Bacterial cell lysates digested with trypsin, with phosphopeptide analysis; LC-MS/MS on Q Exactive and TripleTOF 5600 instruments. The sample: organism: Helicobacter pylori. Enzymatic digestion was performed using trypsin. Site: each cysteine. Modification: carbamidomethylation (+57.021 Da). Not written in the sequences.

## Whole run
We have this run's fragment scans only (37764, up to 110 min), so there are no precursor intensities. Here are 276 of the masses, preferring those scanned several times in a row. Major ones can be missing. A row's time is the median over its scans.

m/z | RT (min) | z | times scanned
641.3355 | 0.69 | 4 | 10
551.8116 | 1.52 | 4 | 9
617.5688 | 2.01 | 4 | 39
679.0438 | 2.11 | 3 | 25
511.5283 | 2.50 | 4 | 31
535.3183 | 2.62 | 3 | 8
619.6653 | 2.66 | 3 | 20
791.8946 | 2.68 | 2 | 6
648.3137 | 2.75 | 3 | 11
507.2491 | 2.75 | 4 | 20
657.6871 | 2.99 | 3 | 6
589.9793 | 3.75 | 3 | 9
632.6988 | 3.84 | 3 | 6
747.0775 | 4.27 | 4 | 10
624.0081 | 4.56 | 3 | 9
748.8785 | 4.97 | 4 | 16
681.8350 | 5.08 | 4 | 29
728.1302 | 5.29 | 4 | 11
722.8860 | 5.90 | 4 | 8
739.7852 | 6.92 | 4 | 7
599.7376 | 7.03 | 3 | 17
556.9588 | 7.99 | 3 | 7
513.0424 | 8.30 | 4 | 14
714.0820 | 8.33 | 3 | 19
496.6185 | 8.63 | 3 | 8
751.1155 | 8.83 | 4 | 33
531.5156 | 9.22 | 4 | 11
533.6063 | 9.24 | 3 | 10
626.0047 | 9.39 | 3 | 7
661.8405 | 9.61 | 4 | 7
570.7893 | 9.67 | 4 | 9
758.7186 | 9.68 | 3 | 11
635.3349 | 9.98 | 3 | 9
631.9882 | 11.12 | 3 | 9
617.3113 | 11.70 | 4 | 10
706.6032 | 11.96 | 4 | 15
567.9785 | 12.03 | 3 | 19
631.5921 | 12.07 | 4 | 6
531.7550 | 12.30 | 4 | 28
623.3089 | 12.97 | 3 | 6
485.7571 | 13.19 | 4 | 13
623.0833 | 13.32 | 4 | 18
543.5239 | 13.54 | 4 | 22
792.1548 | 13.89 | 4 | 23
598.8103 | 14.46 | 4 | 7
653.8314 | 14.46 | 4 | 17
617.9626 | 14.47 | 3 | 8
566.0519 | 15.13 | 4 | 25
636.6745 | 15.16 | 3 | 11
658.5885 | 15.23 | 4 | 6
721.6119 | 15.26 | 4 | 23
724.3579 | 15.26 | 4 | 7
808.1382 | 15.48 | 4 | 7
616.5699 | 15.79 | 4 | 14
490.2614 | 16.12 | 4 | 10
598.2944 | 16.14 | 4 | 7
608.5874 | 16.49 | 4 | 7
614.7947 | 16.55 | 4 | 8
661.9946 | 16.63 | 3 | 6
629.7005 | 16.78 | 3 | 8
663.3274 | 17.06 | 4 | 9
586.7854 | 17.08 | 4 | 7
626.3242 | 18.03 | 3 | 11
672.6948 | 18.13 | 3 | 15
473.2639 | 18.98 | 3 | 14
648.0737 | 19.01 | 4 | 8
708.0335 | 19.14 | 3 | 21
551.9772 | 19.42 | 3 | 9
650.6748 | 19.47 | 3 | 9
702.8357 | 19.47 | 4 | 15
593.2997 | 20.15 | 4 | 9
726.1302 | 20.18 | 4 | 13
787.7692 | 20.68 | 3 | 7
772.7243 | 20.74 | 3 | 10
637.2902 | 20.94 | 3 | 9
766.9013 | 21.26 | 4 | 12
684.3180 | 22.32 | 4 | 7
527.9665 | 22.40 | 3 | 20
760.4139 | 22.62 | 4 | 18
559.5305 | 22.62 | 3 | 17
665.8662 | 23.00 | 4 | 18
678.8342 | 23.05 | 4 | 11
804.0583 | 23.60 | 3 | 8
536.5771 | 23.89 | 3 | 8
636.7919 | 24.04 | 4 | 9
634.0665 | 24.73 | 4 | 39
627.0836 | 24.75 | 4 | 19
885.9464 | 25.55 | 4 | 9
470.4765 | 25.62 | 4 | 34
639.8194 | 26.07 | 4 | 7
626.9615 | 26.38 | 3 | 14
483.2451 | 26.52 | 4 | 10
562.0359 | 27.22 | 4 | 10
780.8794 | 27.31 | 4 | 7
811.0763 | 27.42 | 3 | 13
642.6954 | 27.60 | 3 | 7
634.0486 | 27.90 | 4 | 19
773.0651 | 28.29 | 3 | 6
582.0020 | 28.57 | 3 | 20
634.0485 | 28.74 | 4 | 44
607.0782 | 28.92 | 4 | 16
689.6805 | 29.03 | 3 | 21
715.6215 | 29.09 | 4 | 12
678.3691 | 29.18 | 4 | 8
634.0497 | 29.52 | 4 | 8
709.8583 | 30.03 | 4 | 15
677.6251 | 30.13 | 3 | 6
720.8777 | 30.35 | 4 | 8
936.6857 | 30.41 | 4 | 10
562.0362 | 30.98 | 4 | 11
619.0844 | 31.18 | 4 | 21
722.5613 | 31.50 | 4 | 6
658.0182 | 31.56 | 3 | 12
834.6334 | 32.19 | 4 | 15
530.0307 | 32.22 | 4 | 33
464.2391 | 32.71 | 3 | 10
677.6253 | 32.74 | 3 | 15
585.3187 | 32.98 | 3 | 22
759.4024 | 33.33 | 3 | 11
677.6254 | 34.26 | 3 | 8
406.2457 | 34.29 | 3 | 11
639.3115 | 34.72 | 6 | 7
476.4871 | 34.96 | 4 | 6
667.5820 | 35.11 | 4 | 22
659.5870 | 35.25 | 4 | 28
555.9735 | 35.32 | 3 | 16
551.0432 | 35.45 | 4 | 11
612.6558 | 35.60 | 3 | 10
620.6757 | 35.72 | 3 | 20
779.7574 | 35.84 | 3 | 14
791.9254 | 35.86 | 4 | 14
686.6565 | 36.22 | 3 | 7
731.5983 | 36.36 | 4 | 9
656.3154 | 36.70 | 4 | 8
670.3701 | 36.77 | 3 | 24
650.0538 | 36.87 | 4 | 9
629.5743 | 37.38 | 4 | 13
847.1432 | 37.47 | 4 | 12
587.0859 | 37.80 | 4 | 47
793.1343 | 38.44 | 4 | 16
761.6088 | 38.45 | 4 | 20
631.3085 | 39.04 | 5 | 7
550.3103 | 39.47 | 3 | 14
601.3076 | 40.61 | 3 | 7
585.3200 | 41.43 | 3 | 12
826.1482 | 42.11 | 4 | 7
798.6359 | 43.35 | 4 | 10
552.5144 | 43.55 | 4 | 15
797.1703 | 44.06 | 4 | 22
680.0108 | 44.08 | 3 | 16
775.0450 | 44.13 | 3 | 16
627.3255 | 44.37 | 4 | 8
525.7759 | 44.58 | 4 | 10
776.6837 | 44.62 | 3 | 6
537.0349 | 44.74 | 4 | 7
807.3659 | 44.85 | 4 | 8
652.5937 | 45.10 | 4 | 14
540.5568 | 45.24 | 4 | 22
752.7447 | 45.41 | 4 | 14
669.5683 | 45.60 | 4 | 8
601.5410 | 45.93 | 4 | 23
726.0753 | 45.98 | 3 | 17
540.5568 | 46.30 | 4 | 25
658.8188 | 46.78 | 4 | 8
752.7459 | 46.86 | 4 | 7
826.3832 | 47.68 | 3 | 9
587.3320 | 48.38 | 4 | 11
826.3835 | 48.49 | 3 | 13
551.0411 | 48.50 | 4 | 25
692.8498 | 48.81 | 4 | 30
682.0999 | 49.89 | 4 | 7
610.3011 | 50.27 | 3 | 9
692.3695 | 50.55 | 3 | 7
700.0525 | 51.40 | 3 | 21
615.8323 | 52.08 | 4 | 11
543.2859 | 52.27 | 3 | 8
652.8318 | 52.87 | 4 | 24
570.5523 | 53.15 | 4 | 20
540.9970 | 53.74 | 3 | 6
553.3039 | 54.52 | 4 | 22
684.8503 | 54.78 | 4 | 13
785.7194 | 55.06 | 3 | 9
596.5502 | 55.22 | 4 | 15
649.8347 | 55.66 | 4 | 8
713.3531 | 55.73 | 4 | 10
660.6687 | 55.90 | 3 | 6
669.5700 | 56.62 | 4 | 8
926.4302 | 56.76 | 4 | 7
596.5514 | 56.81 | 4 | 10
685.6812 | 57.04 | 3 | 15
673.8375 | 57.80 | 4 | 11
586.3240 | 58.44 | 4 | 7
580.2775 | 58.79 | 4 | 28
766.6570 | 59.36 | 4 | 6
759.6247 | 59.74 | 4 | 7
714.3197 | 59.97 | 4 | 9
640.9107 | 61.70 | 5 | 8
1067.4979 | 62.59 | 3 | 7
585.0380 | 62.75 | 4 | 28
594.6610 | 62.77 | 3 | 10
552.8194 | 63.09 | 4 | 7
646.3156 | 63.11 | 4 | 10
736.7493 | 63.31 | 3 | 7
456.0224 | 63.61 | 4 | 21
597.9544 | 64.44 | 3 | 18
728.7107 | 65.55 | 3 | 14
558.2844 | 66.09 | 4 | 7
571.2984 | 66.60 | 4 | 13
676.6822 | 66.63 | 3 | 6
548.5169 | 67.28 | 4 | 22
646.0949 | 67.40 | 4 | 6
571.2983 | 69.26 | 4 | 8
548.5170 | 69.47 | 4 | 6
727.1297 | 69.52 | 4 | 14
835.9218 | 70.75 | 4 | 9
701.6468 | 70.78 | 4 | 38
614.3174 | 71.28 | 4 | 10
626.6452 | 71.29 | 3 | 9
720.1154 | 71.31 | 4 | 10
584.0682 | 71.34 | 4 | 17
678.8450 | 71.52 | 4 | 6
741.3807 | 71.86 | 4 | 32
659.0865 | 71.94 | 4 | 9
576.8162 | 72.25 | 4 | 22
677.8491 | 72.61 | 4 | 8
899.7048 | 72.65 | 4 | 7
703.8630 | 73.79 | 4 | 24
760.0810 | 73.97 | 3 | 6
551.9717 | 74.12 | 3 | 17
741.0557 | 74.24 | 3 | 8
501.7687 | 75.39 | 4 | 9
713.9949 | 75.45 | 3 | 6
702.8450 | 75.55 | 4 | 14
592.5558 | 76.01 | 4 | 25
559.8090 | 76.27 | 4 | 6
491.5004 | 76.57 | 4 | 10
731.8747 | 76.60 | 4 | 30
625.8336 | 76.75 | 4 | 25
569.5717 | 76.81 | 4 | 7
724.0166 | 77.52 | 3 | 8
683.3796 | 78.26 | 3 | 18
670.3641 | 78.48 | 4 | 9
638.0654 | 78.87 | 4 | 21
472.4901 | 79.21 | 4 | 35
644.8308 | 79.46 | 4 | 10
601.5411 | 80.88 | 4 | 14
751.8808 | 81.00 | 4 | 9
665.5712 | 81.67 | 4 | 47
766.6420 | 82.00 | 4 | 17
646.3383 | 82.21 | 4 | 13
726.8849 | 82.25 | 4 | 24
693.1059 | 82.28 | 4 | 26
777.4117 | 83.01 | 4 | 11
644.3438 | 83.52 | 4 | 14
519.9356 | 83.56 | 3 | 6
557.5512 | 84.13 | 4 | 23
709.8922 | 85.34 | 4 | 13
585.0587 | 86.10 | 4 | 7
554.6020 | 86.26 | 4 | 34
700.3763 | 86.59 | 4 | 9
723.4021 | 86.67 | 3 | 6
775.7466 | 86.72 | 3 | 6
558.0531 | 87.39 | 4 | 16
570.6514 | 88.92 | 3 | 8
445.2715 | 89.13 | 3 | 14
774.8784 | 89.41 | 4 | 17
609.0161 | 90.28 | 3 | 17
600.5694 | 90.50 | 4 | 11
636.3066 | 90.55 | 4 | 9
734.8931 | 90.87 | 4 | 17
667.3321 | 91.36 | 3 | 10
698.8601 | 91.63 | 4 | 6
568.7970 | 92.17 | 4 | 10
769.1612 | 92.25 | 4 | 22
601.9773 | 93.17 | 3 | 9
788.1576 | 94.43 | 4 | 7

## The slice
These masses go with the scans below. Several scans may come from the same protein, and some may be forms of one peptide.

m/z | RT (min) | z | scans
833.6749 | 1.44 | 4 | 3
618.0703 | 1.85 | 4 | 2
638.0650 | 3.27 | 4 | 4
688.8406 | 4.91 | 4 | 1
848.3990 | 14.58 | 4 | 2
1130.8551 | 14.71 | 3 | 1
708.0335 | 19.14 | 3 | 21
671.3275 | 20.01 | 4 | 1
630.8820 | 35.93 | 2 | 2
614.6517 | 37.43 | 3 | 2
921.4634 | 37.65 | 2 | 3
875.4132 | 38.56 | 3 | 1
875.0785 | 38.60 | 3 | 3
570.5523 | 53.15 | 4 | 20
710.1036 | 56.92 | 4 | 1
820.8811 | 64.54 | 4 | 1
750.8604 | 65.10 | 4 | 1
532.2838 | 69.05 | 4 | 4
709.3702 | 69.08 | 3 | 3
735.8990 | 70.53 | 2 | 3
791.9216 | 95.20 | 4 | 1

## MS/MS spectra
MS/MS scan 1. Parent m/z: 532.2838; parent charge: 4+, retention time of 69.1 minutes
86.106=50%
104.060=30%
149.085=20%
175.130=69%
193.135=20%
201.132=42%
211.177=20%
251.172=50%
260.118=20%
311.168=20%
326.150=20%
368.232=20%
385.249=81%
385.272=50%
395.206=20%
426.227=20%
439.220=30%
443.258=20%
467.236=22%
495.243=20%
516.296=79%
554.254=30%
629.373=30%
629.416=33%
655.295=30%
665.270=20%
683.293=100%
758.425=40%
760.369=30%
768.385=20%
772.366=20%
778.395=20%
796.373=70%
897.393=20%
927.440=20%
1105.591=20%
Suggested sequence: unidentified

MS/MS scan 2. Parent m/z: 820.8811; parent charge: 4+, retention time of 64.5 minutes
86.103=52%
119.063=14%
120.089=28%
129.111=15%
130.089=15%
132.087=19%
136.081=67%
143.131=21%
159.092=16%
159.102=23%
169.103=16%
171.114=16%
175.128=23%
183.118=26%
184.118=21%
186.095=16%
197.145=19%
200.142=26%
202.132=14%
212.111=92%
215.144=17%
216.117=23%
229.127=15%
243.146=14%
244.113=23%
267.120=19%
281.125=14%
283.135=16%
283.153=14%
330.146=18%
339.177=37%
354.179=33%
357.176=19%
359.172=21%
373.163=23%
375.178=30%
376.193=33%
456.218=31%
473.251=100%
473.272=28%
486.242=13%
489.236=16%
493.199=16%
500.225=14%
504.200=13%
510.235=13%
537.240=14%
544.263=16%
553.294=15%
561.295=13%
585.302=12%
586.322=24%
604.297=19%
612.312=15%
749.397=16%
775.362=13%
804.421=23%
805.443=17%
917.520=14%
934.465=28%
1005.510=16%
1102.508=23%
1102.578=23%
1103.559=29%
Suggested sequence: unassigned

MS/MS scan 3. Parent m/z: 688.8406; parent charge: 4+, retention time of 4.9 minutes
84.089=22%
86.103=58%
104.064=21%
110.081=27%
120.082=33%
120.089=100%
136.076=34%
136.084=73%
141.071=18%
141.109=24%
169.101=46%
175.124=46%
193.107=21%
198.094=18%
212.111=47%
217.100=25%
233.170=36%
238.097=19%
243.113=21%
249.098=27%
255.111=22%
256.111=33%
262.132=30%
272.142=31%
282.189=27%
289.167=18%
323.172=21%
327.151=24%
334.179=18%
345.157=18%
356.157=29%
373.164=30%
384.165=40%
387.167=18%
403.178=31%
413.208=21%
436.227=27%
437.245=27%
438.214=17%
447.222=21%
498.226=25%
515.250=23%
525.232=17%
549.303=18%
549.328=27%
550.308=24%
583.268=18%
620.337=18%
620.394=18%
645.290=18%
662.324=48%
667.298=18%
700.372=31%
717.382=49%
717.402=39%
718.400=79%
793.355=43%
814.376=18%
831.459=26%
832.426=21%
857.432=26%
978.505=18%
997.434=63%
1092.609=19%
Suggested sequence: KGSQNFMFGYGAGTDVLFNPAIFNR at M+1 (favoured, 75%); else KGSQNFMFGYGAGTDVLFN(deam)PAIFNR (outside chance, 15%)
Source protein: a variant or close relative of Uncharacterized protein (BIZ48_00040, A0A086RS75)
Matched peaks (top candidate):
imm(F): 120.082
imm(Y): 136.076
y2: 289.167
y3: 436.227
b5-NH3: 498.226
b5: 515.250
y4: 549.303
y4 13C: 550.308
y5: 620.337
b6-NH3: 645.290
b6: 662.324
y6-NH3: 700.372
y6: 717.402
y6 13C: 718.400
b7: 793.355
y7: 831.459
y8: 978.505
b9: 997.434

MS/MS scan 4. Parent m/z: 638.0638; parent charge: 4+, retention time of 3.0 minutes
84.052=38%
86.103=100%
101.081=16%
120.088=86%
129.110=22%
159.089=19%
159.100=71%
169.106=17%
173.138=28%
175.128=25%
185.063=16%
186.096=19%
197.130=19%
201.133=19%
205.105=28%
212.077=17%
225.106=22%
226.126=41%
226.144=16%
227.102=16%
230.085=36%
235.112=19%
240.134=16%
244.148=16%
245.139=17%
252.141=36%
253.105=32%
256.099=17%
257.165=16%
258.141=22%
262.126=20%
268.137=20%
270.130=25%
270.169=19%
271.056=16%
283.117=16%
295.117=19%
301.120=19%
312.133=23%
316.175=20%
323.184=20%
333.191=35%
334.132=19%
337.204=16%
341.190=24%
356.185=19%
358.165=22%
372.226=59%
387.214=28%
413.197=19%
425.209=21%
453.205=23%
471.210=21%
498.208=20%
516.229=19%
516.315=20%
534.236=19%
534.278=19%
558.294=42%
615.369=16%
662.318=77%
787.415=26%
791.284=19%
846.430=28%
Suggested sequence: SLWM(ox)FEEQIEPATALTQWPQK (uncertain, 60%)
Source protein: 4Fe-4S binding protein (porD, G5EAS0), if the peptide is right
Matched peaks:
imm(W): 159.089
y2-NH3: 258.141
y3: 372.226
b4-H2O: 516.229
b4: 534.236
y4: 558.294
y6: 787.415

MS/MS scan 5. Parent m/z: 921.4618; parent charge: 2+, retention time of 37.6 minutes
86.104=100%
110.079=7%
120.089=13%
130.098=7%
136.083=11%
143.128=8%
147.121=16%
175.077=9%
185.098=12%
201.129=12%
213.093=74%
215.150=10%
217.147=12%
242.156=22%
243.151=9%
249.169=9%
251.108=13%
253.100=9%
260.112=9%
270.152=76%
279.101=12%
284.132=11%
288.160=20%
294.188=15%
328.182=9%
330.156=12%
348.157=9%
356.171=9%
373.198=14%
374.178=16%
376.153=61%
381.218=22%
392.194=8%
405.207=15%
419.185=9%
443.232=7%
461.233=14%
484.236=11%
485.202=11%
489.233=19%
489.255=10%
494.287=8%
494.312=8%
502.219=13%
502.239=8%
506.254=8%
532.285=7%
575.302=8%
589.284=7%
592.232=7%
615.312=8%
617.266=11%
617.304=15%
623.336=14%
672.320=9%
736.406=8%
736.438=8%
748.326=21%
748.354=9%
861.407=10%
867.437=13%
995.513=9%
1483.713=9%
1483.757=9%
Suggested sequence: SSIAPDYLQMIELSFK (probable, 90%)
Source protein: Chaperone protein DnaJ (dnaJ, A0A1Q2PQG5)
Matched peaks:
b3-H2O: 270.152
b3: 288.160
y2: 294.188
y3: 381.218
y8-H2O++: 489.255
y5: 623.336
y6: 736.438
y8: 995.513
y12: 1483.757

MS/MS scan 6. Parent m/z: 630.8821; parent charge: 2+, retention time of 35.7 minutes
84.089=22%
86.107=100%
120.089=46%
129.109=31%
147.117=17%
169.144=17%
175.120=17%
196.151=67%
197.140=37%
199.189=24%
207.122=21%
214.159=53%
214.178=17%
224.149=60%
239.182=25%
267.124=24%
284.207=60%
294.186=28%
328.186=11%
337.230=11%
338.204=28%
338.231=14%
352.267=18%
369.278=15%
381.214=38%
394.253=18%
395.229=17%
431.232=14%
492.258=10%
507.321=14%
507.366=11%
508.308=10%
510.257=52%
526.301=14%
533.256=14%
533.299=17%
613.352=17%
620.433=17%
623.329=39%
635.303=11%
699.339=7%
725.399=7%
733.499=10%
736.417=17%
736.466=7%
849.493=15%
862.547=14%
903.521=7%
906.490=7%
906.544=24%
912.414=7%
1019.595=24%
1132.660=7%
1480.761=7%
Suggested sequence: QLLGLLLESFK (secure, 99%)
Source protein: Arginase (B0X41_01800, A0AB36KDH7)
Matched peaks:
a2: 214.159
y2: 294.186
b3-NH3: 338.204
y3: 381.214
b4-NH3: 395.229
b5-H2O: 507.321
b5-NH3: 508.308
y4: 510.257
y5: 623.329
b7-H2O: 733.499
y6: 736.417
y7: 849.493
b8-H2O: 862.547
y8: 906.544
y9: 1019.595

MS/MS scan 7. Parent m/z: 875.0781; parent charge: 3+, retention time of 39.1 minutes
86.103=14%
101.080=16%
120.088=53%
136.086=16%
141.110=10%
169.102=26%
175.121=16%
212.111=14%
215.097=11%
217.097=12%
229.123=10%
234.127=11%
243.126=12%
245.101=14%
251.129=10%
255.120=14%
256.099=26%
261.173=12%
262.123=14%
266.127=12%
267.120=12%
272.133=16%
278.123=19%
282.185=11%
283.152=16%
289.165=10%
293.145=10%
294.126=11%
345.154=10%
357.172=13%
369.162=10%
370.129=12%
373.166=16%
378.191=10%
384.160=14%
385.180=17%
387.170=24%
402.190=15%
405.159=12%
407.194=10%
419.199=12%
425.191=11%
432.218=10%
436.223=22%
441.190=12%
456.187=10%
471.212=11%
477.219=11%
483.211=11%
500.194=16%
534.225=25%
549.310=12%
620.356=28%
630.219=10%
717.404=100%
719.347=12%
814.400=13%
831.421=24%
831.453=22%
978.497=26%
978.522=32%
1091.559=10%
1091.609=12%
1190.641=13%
Suggested sequence: GSQNFMFGYGAGTDVLFNPAIFNR (probable, 90%)
Source protein: a variant or close relative of Uncharacterized protein (BIZ48_00040, A0A086RS75)
Matched peaks:
y1: 175.121
b3-NH3: 256.099
y2-NH3: 272.133
PAI internal: 282.185
y2: 289.165
b4-NH3: 370.129
b4: 387.170
y3-NH3: 419.199
y3: 436.223
FMFG internal: 483.211
b5: 534.225
y4: 549.310
y5: 620.356
y6: 717.404
y7: 831.453
y8: 978.522
y9: 1091.609

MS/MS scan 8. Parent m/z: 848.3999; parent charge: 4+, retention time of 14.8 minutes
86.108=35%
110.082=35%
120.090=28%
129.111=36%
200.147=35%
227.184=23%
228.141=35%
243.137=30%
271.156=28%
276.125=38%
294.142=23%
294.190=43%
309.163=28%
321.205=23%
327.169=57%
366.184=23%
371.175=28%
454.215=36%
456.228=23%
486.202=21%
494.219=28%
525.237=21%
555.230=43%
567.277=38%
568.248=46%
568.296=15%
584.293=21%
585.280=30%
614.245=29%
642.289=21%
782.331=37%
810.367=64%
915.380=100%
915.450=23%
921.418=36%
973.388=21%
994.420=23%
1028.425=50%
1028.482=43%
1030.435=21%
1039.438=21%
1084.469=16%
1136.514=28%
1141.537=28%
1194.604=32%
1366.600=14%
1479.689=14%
Suggested sequence: SVSSHSGSADLLENLGVNIEMNPTQLENCFK (uncertain, 60%)
Source protein: Anthranilate phosphoribosyltransferase (trpD, P56737), if the peptide is right
Matched peaks:
PTQ internal: 327.169
y3: 454.215
y4: 568.248
b7: 642.289
b9-H2O: 782.331
y6: 810.367
b10: 915.380
y7-NH3: 921.418
b11: 1028.482
b12: 1141.537
b14-H2O: 1366.600
b15-H2O: 1479.689

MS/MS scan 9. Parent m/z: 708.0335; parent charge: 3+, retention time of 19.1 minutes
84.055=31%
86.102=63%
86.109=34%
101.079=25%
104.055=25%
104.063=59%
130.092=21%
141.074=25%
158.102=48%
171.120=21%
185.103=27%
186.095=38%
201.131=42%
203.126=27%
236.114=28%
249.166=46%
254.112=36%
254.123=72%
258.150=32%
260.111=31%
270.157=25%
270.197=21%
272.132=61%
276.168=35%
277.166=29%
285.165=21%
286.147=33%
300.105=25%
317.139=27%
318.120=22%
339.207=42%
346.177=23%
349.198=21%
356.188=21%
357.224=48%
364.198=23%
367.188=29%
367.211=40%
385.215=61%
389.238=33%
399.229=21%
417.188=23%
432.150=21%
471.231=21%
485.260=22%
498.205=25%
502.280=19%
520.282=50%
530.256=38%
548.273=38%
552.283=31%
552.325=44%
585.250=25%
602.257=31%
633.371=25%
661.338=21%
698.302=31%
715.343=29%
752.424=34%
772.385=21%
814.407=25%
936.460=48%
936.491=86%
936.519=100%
Suggested sequence: unidentified

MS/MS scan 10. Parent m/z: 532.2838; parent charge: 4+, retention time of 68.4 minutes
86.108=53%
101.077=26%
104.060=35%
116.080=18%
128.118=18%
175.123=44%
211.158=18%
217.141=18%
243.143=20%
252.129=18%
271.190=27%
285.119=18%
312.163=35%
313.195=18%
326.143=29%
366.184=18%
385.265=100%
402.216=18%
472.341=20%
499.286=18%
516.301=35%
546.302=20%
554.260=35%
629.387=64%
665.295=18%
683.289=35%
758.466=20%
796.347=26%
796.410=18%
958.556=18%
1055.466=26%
Suggested sequence: unidentified

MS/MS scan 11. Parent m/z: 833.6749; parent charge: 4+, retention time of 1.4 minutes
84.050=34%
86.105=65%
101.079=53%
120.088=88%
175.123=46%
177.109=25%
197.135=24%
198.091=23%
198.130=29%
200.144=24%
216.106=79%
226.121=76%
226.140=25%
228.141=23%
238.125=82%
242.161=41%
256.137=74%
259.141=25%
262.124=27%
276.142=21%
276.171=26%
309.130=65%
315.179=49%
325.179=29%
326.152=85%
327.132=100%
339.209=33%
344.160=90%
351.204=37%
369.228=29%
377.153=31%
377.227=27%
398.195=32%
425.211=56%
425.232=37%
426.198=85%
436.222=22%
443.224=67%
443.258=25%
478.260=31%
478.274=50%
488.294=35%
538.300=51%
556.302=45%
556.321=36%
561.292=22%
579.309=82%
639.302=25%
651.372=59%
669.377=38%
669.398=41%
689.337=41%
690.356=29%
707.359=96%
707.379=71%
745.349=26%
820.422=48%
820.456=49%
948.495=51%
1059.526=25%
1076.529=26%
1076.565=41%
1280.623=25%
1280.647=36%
Suggested sequence: QSQVILPASLFNDPQLNADGFQQLQTTTTR (uncertain, 40%)
Matched peaks:
b2-H2O: 198.091
y2-NH3: 259.141
y2: 276.171
b3-NH3: 327.132
b3: 344.160
b4-H2O: 425.211
b4-NH3: 426.198
b4: 443.224
y4: 478.260
b5-H2O: 538.300
b5: 556.302
y5-H2O: 561.292
y5: 579.309
b6-H2O: 651.372
b6: 669.398
y12-H2O++: 689.337
y6: 707.359
y7: 820.456
y8: 948.495
y9-NH3: 1059.526
y9: 1076.565
y11: 1280.647

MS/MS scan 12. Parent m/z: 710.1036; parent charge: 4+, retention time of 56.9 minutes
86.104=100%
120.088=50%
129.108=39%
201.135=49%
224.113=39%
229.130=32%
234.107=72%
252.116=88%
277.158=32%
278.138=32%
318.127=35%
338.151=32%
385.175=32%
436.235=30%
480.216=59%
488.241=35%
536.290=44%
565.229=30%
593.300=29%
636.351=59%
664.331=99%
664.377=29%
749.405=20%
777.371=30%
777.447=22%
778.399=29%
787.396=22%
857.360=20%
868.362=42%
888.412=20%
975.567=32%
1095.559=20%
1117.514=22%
Suggested sequence: none found

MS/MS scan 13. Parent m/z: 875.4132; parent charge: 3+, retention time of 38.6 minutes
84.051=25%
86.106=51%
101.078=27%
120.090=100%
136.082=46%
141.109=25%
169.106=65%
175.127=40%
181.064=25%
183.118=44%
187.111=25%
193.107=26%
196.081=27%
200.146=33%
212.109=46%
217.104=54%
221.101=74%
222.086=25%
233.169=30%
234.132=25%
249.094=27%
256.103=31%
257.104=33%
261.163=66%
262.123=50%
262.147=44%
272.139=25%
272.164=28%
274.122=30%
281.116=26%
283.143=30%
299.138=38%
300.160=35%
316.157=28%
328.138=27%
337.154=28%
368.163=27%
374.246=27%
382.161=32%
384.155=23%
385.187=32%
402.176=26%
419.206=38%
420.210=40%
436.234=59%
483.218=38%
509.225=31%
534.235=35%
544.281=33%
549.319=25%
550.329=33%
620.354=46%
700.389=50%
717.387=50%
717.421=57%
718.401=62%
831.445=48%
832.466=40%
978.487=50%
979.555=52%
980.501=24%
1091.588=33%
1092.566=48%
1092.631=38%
Suggested sequence: GSQNFMFGYGAGTDVLFNPAIFNR at M+1 (favoured, 70%)
Source protein: a variant or close relative of Uncharacterized protein (BIZ48_00040, A0A086RS75), if the peptide is right
Matched peaks:
y2-NH3: 272.139
y3-NH3: 419.206
y3: 436.234
b5: 534.235
y4: 549.319
y5: 620.354
y6-NH3: 700.389
y6: 717.421
y7: 831.445
y9: 1091.588

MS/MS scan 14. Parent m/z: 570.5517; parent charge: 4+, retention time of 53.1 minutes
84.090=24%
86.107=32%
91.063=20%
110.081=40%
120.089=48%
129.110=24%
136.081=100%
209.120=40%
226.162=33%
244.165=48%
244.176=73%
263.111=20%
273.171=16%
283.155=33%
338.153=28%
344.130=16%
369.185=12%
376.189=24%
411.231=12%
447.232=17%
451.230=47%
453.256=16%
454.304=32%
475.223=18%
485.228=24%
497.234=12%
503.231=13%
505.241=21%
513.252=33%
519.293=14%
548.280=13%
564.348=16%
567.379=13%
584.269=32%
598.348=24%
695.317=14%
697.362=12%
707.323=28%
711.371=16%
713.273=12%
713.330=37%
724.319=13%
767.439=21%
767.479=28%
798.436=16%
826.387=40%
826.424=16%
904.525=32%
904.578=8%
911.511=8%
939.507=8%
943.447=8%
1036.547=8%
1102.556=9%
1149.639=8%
Suggested sequence: LGFYENYLDFIHAELPLPK (probable, 90%)
Source protein: Response regulator (EC547_02160, A0AB37V143)
Matched peaks:
y2: 244.165
y4: 454.304
y13+++: 519.293
y5: 567.379
b6: 724.319
y7: 767.479
y8: 904.525

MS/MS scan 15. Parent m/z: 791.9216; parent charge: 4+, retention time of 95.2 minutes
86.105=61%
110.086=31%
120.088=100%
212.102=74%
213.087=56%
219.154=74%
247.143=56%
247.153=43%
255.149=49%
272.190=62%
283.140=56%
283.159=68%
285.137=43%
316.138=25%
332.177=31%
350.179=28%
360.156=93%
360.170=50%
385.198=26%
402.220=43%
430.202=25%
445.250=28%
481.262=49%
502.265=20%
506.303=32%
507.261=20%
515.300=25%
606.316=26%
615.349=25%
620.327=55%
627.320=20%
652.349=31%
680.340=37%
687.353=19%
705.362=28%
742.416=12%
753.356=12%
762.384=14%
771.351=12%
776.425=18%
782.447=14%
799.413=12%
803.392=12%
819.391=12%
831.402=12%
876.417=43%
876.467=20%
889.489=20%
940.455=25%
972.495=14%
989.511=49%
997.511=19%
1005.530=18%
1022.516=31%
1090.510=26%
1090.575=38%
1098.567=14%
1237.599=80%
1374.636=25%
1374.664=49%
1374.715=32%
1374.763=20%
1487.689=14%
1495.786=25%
Suggested sequence: VFVFPDFLGLLPNAFLHFTLGAQNAYPR (probable, 90%)
Source protein: a variant or close relative of Triosephosphate isomerase (tpiA, A0A7K1NY68)
Matched peaks:
b2: 247.143
y2-NH3: 255.149
PNA internal: 283.140
FPD internal: 360.156
y8-NH3++: 430.202
y5: 620.327
b6-H2O: 687.353
b6: 705.362
y8: 876.417
y9-NH3: 972.495
y9: 989.511
b9: 1022.516
y10: 1090.575
y12: 1374.715
b27++: 1495.786

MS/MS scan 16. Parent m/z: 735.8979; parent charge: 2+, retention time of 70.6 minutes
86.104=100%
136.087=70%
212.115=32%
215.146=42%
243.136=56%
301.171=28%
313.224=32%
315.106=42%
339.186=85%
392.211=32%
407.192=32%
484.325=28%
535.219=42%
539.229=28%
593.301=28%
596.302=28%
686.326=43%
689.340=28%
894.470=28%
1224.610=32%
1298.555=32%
Suggested sequence: no reliable match

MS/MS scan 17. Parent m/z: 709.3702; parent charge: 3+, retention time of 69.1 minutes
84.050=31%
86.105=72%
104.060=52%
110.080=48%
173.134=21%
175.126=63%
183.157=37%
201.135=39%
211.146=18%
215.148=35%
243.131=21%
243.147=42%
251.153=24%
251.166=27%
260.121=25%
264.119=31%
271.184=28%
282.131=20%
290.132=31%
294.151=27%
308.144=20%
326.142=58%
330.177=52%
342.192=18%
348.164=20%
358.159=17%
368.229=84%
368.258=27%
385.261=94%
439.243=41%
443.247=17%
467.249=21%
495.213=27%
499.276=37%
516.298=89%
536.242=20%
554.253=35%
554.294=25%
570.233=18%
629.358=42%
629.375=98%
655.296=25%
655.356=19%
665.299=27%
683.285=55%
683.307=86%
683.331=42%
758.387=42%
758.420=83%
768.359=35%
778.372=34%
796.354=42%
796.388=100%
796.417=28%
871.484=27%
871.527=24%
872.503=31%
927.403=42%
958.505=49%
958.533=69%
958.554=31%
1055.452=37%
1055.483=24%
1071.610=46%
Suggested sequence: not identified

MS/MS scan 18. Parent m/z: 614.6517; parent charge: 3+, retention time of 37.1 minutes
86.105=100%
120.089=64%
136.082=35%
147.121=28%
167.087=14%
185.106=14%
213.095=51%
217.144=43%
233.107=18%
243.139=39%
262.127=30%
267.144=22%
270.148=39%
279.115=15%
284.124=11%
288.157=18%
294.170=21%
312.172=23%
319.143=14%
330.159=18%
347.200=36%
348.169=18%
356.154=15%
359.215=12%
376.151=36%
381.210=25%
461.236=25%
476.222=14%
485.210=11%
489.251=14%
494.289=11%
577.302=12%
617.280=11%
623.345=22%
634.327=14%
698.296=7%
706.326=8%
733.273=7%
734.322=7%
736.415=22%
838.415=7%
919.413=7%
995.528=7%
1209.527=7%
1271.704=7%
Same neutral mass as scan 5, in a different charge state. Shared peaks include that scan's b3, y3, y5 and y8.
Suggested sequence: SSIAPDYLQMIELSFK (probable, 90%)
Source protein: Chaperone protein DnaJ (dnaJ, A0A1Q2PQG5)
Matched peaks:
b3-H2O: 270.148
b3: 288.157
y5++: 312.172
y3: 381.210
y8-H2O++: 489.251
y4: 494.289
y5: 623.345
b7: 734.322
y6: 736.415
y8: 995.528

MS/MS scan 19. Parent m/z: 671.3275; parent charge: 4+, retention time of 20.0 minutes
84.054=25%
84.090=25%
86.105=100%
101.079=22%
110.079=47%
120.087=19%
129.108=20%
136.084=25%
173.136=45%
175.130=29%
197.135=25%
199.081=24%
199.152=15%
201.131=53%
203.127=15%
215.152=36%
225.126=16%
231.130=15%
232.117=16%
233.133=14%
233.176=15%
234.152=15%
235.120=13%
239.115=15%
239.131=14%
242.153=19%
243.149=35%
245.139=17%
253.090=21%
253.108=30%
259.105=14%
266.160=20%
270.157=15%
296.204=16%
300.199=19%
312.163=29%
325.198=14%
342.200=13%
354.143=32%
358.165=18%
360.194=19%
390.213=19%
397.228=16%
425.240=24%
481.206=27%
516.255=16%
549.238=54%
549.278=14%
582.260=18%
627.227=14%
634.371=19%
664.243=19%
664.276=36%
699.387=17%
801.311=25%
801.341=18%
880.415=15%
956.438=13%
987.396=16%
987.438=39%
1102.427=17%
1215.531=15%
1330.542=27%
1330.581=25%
Suggested sequence: ESLQLTVVMITHDLDSVHDCVDR (probable, 90%)
Source protein: ABC transporter ATP-binding protein (HGK51_07090, A0ABD7CF21)
Matched peaks:
b3-H2O: 312.163
y4: 549.238
y5: 664.276
y6: 801.341
y16++: 956.438
y8: 987.438
y10: 1215.531
y11: 1330.581

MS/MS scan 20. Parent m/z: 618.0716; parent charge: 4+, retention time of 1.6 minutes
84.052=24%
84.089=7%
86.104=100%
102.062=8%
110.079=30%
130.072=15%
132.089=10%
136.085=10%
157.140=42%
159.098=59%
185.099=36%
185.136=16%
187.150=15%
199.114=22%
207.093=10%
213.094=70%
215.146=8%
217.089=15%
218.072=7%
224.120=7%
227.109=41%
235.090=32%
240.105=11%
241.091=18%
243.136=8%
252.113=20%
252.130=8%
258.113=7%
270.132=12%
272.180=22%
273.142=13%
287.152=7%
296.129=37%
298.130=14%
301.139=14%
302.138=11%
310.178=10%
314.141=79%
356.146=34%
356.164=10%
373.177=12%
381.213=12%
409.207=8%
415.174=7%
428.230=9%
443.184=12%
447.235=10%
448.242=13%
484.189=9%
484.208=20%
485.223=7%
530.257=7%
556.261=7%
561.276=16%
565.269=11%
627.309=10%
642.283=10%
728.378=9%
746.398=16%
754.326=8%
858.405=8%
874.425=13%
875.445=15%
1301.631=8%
Suggested sequence: no confident match

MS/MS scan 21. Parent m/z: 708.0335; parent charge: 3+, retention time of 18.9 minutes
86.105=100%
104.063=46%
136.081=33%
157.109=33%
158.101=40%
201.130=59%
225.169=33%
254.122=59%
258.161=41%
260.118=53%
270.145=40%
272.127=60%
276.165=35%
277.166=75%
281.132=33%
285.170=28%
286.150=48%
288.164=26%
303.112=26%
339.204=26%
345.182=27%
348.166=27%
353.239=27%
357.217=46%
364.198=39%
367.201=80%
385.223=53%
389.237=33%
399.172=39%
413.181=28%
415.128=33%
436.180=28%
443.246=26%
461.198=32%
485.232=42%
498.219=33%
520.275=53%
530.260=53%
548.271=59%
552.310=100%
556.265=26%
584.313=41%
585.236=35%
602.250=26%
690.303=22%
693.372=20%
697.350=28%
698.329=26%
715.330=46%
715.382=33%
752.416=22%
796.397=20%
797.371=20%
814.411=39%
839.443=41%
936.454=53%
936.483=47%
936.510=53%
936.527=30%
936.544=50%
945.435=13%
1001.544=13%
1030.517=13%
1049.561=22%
Suggested sequence: no peptide assigned

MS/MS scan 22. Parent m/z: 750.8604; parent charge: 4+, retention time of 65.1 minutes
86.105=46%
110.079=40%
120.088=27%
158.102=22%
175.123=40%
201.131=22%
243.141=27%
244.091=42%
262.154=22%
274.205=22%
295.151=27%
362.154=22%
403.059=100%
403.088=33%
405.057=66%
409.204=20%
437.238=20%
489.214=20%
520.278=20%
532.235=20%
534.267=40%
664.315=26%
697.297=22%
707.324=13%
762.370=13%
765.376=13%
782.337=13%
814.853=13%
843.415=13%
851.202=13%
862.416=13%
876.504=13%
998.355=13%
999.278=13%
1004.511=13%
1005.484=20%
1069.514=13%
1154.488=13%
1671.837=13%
Suggested sequence: GGEINFSGTKFPEIIEEKPSMFGQDSR (uncertain, 60%)
Source protein: Type I restriction enzyme endonuclease subunit (EGW01_05705, A0A3N5CF31), if the peptide is right
Matched peaks:
b3: 244.091
y2: 262.154
y12-NH3++: 697.297
y13++: 762.370
y17++: 1005.484
y18++: 1069.514

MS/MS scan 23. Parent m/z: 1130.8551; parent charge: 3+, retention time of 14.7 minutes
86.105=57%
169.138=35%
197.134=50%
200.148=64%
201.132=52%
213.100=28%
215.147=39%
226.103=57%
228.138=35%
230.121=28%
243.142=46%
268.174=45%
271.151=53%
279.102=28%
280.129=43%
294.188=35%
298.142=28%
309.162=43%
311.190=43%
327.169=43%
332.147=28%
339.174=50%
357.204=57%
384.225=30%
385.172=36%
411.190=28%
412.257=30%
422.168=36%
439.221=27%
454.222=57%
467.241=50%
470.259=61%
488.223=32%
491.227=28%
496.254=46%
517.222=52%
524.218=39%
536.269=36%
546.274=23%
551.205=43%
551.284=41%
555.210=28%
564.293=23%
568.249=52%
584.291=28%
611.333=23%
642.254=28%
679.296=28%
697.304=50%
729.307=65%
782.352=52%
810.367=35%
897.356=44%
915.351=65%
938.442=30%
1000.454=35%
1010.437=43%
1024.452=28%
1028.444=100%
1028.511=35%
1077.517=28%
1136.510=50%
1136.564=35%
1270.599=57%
Suggested sequence: SVSSHSGSADLLENLGVNIEMNPTQLENCFK (uncertain, 60%)
Source protein: Anthranilate phosphoribosyltransferase (trpD, P56737), if the peptide is right
Matched peaks:
y4: 568.249
y5-H2O: 679.296
y5: 697.304
b8: 729.307
b9-H2O: 782.352
y6: 810.367
b10-H2O: 897.356
y7: 938.442
b11-H2O: 1010.437
b13: 1270.599

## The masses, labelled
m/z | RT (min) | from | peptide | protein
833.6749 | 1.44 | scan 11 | QSQVILPASLFNDPQLNADGFQQLQTTTTR (only a guess) | -
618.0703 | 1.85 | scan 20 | no label | -
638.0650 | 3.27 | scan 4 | SLWM(ox)FEEQIEPATALTQWPQK (uncertain) | porD, if the peptide is right
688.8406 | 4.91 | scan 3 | KGSQNFMFGYGAGTDVLFNPAIFNR at M+1 (uncertain) | a variant or close relative of Uncharacterized protein (A0A086RS75)
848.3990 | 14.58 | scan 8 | SVSSHSGSADLLENLGVNIEMNPTQLENCFK (uncertain) | trpD, if the peptide is right
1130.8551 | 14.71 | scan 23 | SVSSHSGSADLLENLGVNIEMNPTQLENCFK (uncertain) | trpD, if the peptide is right
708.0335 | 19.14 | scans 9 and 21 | no label | -
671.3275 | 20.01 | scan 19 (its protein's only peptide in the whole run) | ESLQLTVVMITHDLDSVHDCVDR | ABC transporter ATP-binding protein (A0ABD7CF21) (rests on one peptide)
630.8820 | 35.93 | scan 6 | QLLGLLLESFK | Arginase (A0AB36KDH7)
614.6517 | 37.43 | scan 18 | SSIAPDYLQMIELSFK | dnaJ
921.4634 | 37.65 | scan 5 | SSIAPDYLQMIELSFK | dnaJ
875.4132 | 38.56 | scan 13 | GSQNFMFGYGAGTDVLFNPAIFNR at M+1 (uncertain) | a variant or close relative of Uncharacterized protein (A0A086RS75), if the peptide is right
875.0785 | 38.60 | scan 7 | GSQNFMFGYGAGTDVLFNPAIFNR | a variant or close relative of Uncharacterized protein (A0A086RS75)
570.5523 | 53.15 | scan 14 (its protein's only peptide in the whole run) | LGFYENYLDFIHAELPLPK | Response regulator (A0AB37V143) (rests on one peptide)
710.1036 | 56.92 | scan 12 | no label | -
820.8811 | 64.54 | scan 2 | no label | -
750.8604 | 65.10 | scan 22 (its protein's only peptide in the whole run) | GGEINFSGTKFPEIIEEKPSMFGQDSR (uncertain) | Type I restriction enzyme endonuclease subunit (A0A3N5CF31), if the peptide is right (rests on one peptide)
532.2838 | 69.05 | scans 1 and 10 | no label | -
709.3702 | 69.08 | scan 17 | no label | -
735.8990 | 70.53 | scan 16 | no label | -
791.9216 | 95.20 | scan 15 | VFVFPDFLGLLPNAFLHFTLGAQNAYPR | a variant or close relative of tpiA

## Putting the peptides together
- Scans 3 and 7: 2 peptides of Uncharacterized protein (BIZ48_00040, A0A086RS75) or of its close relatives. Scan 13 may belong here too.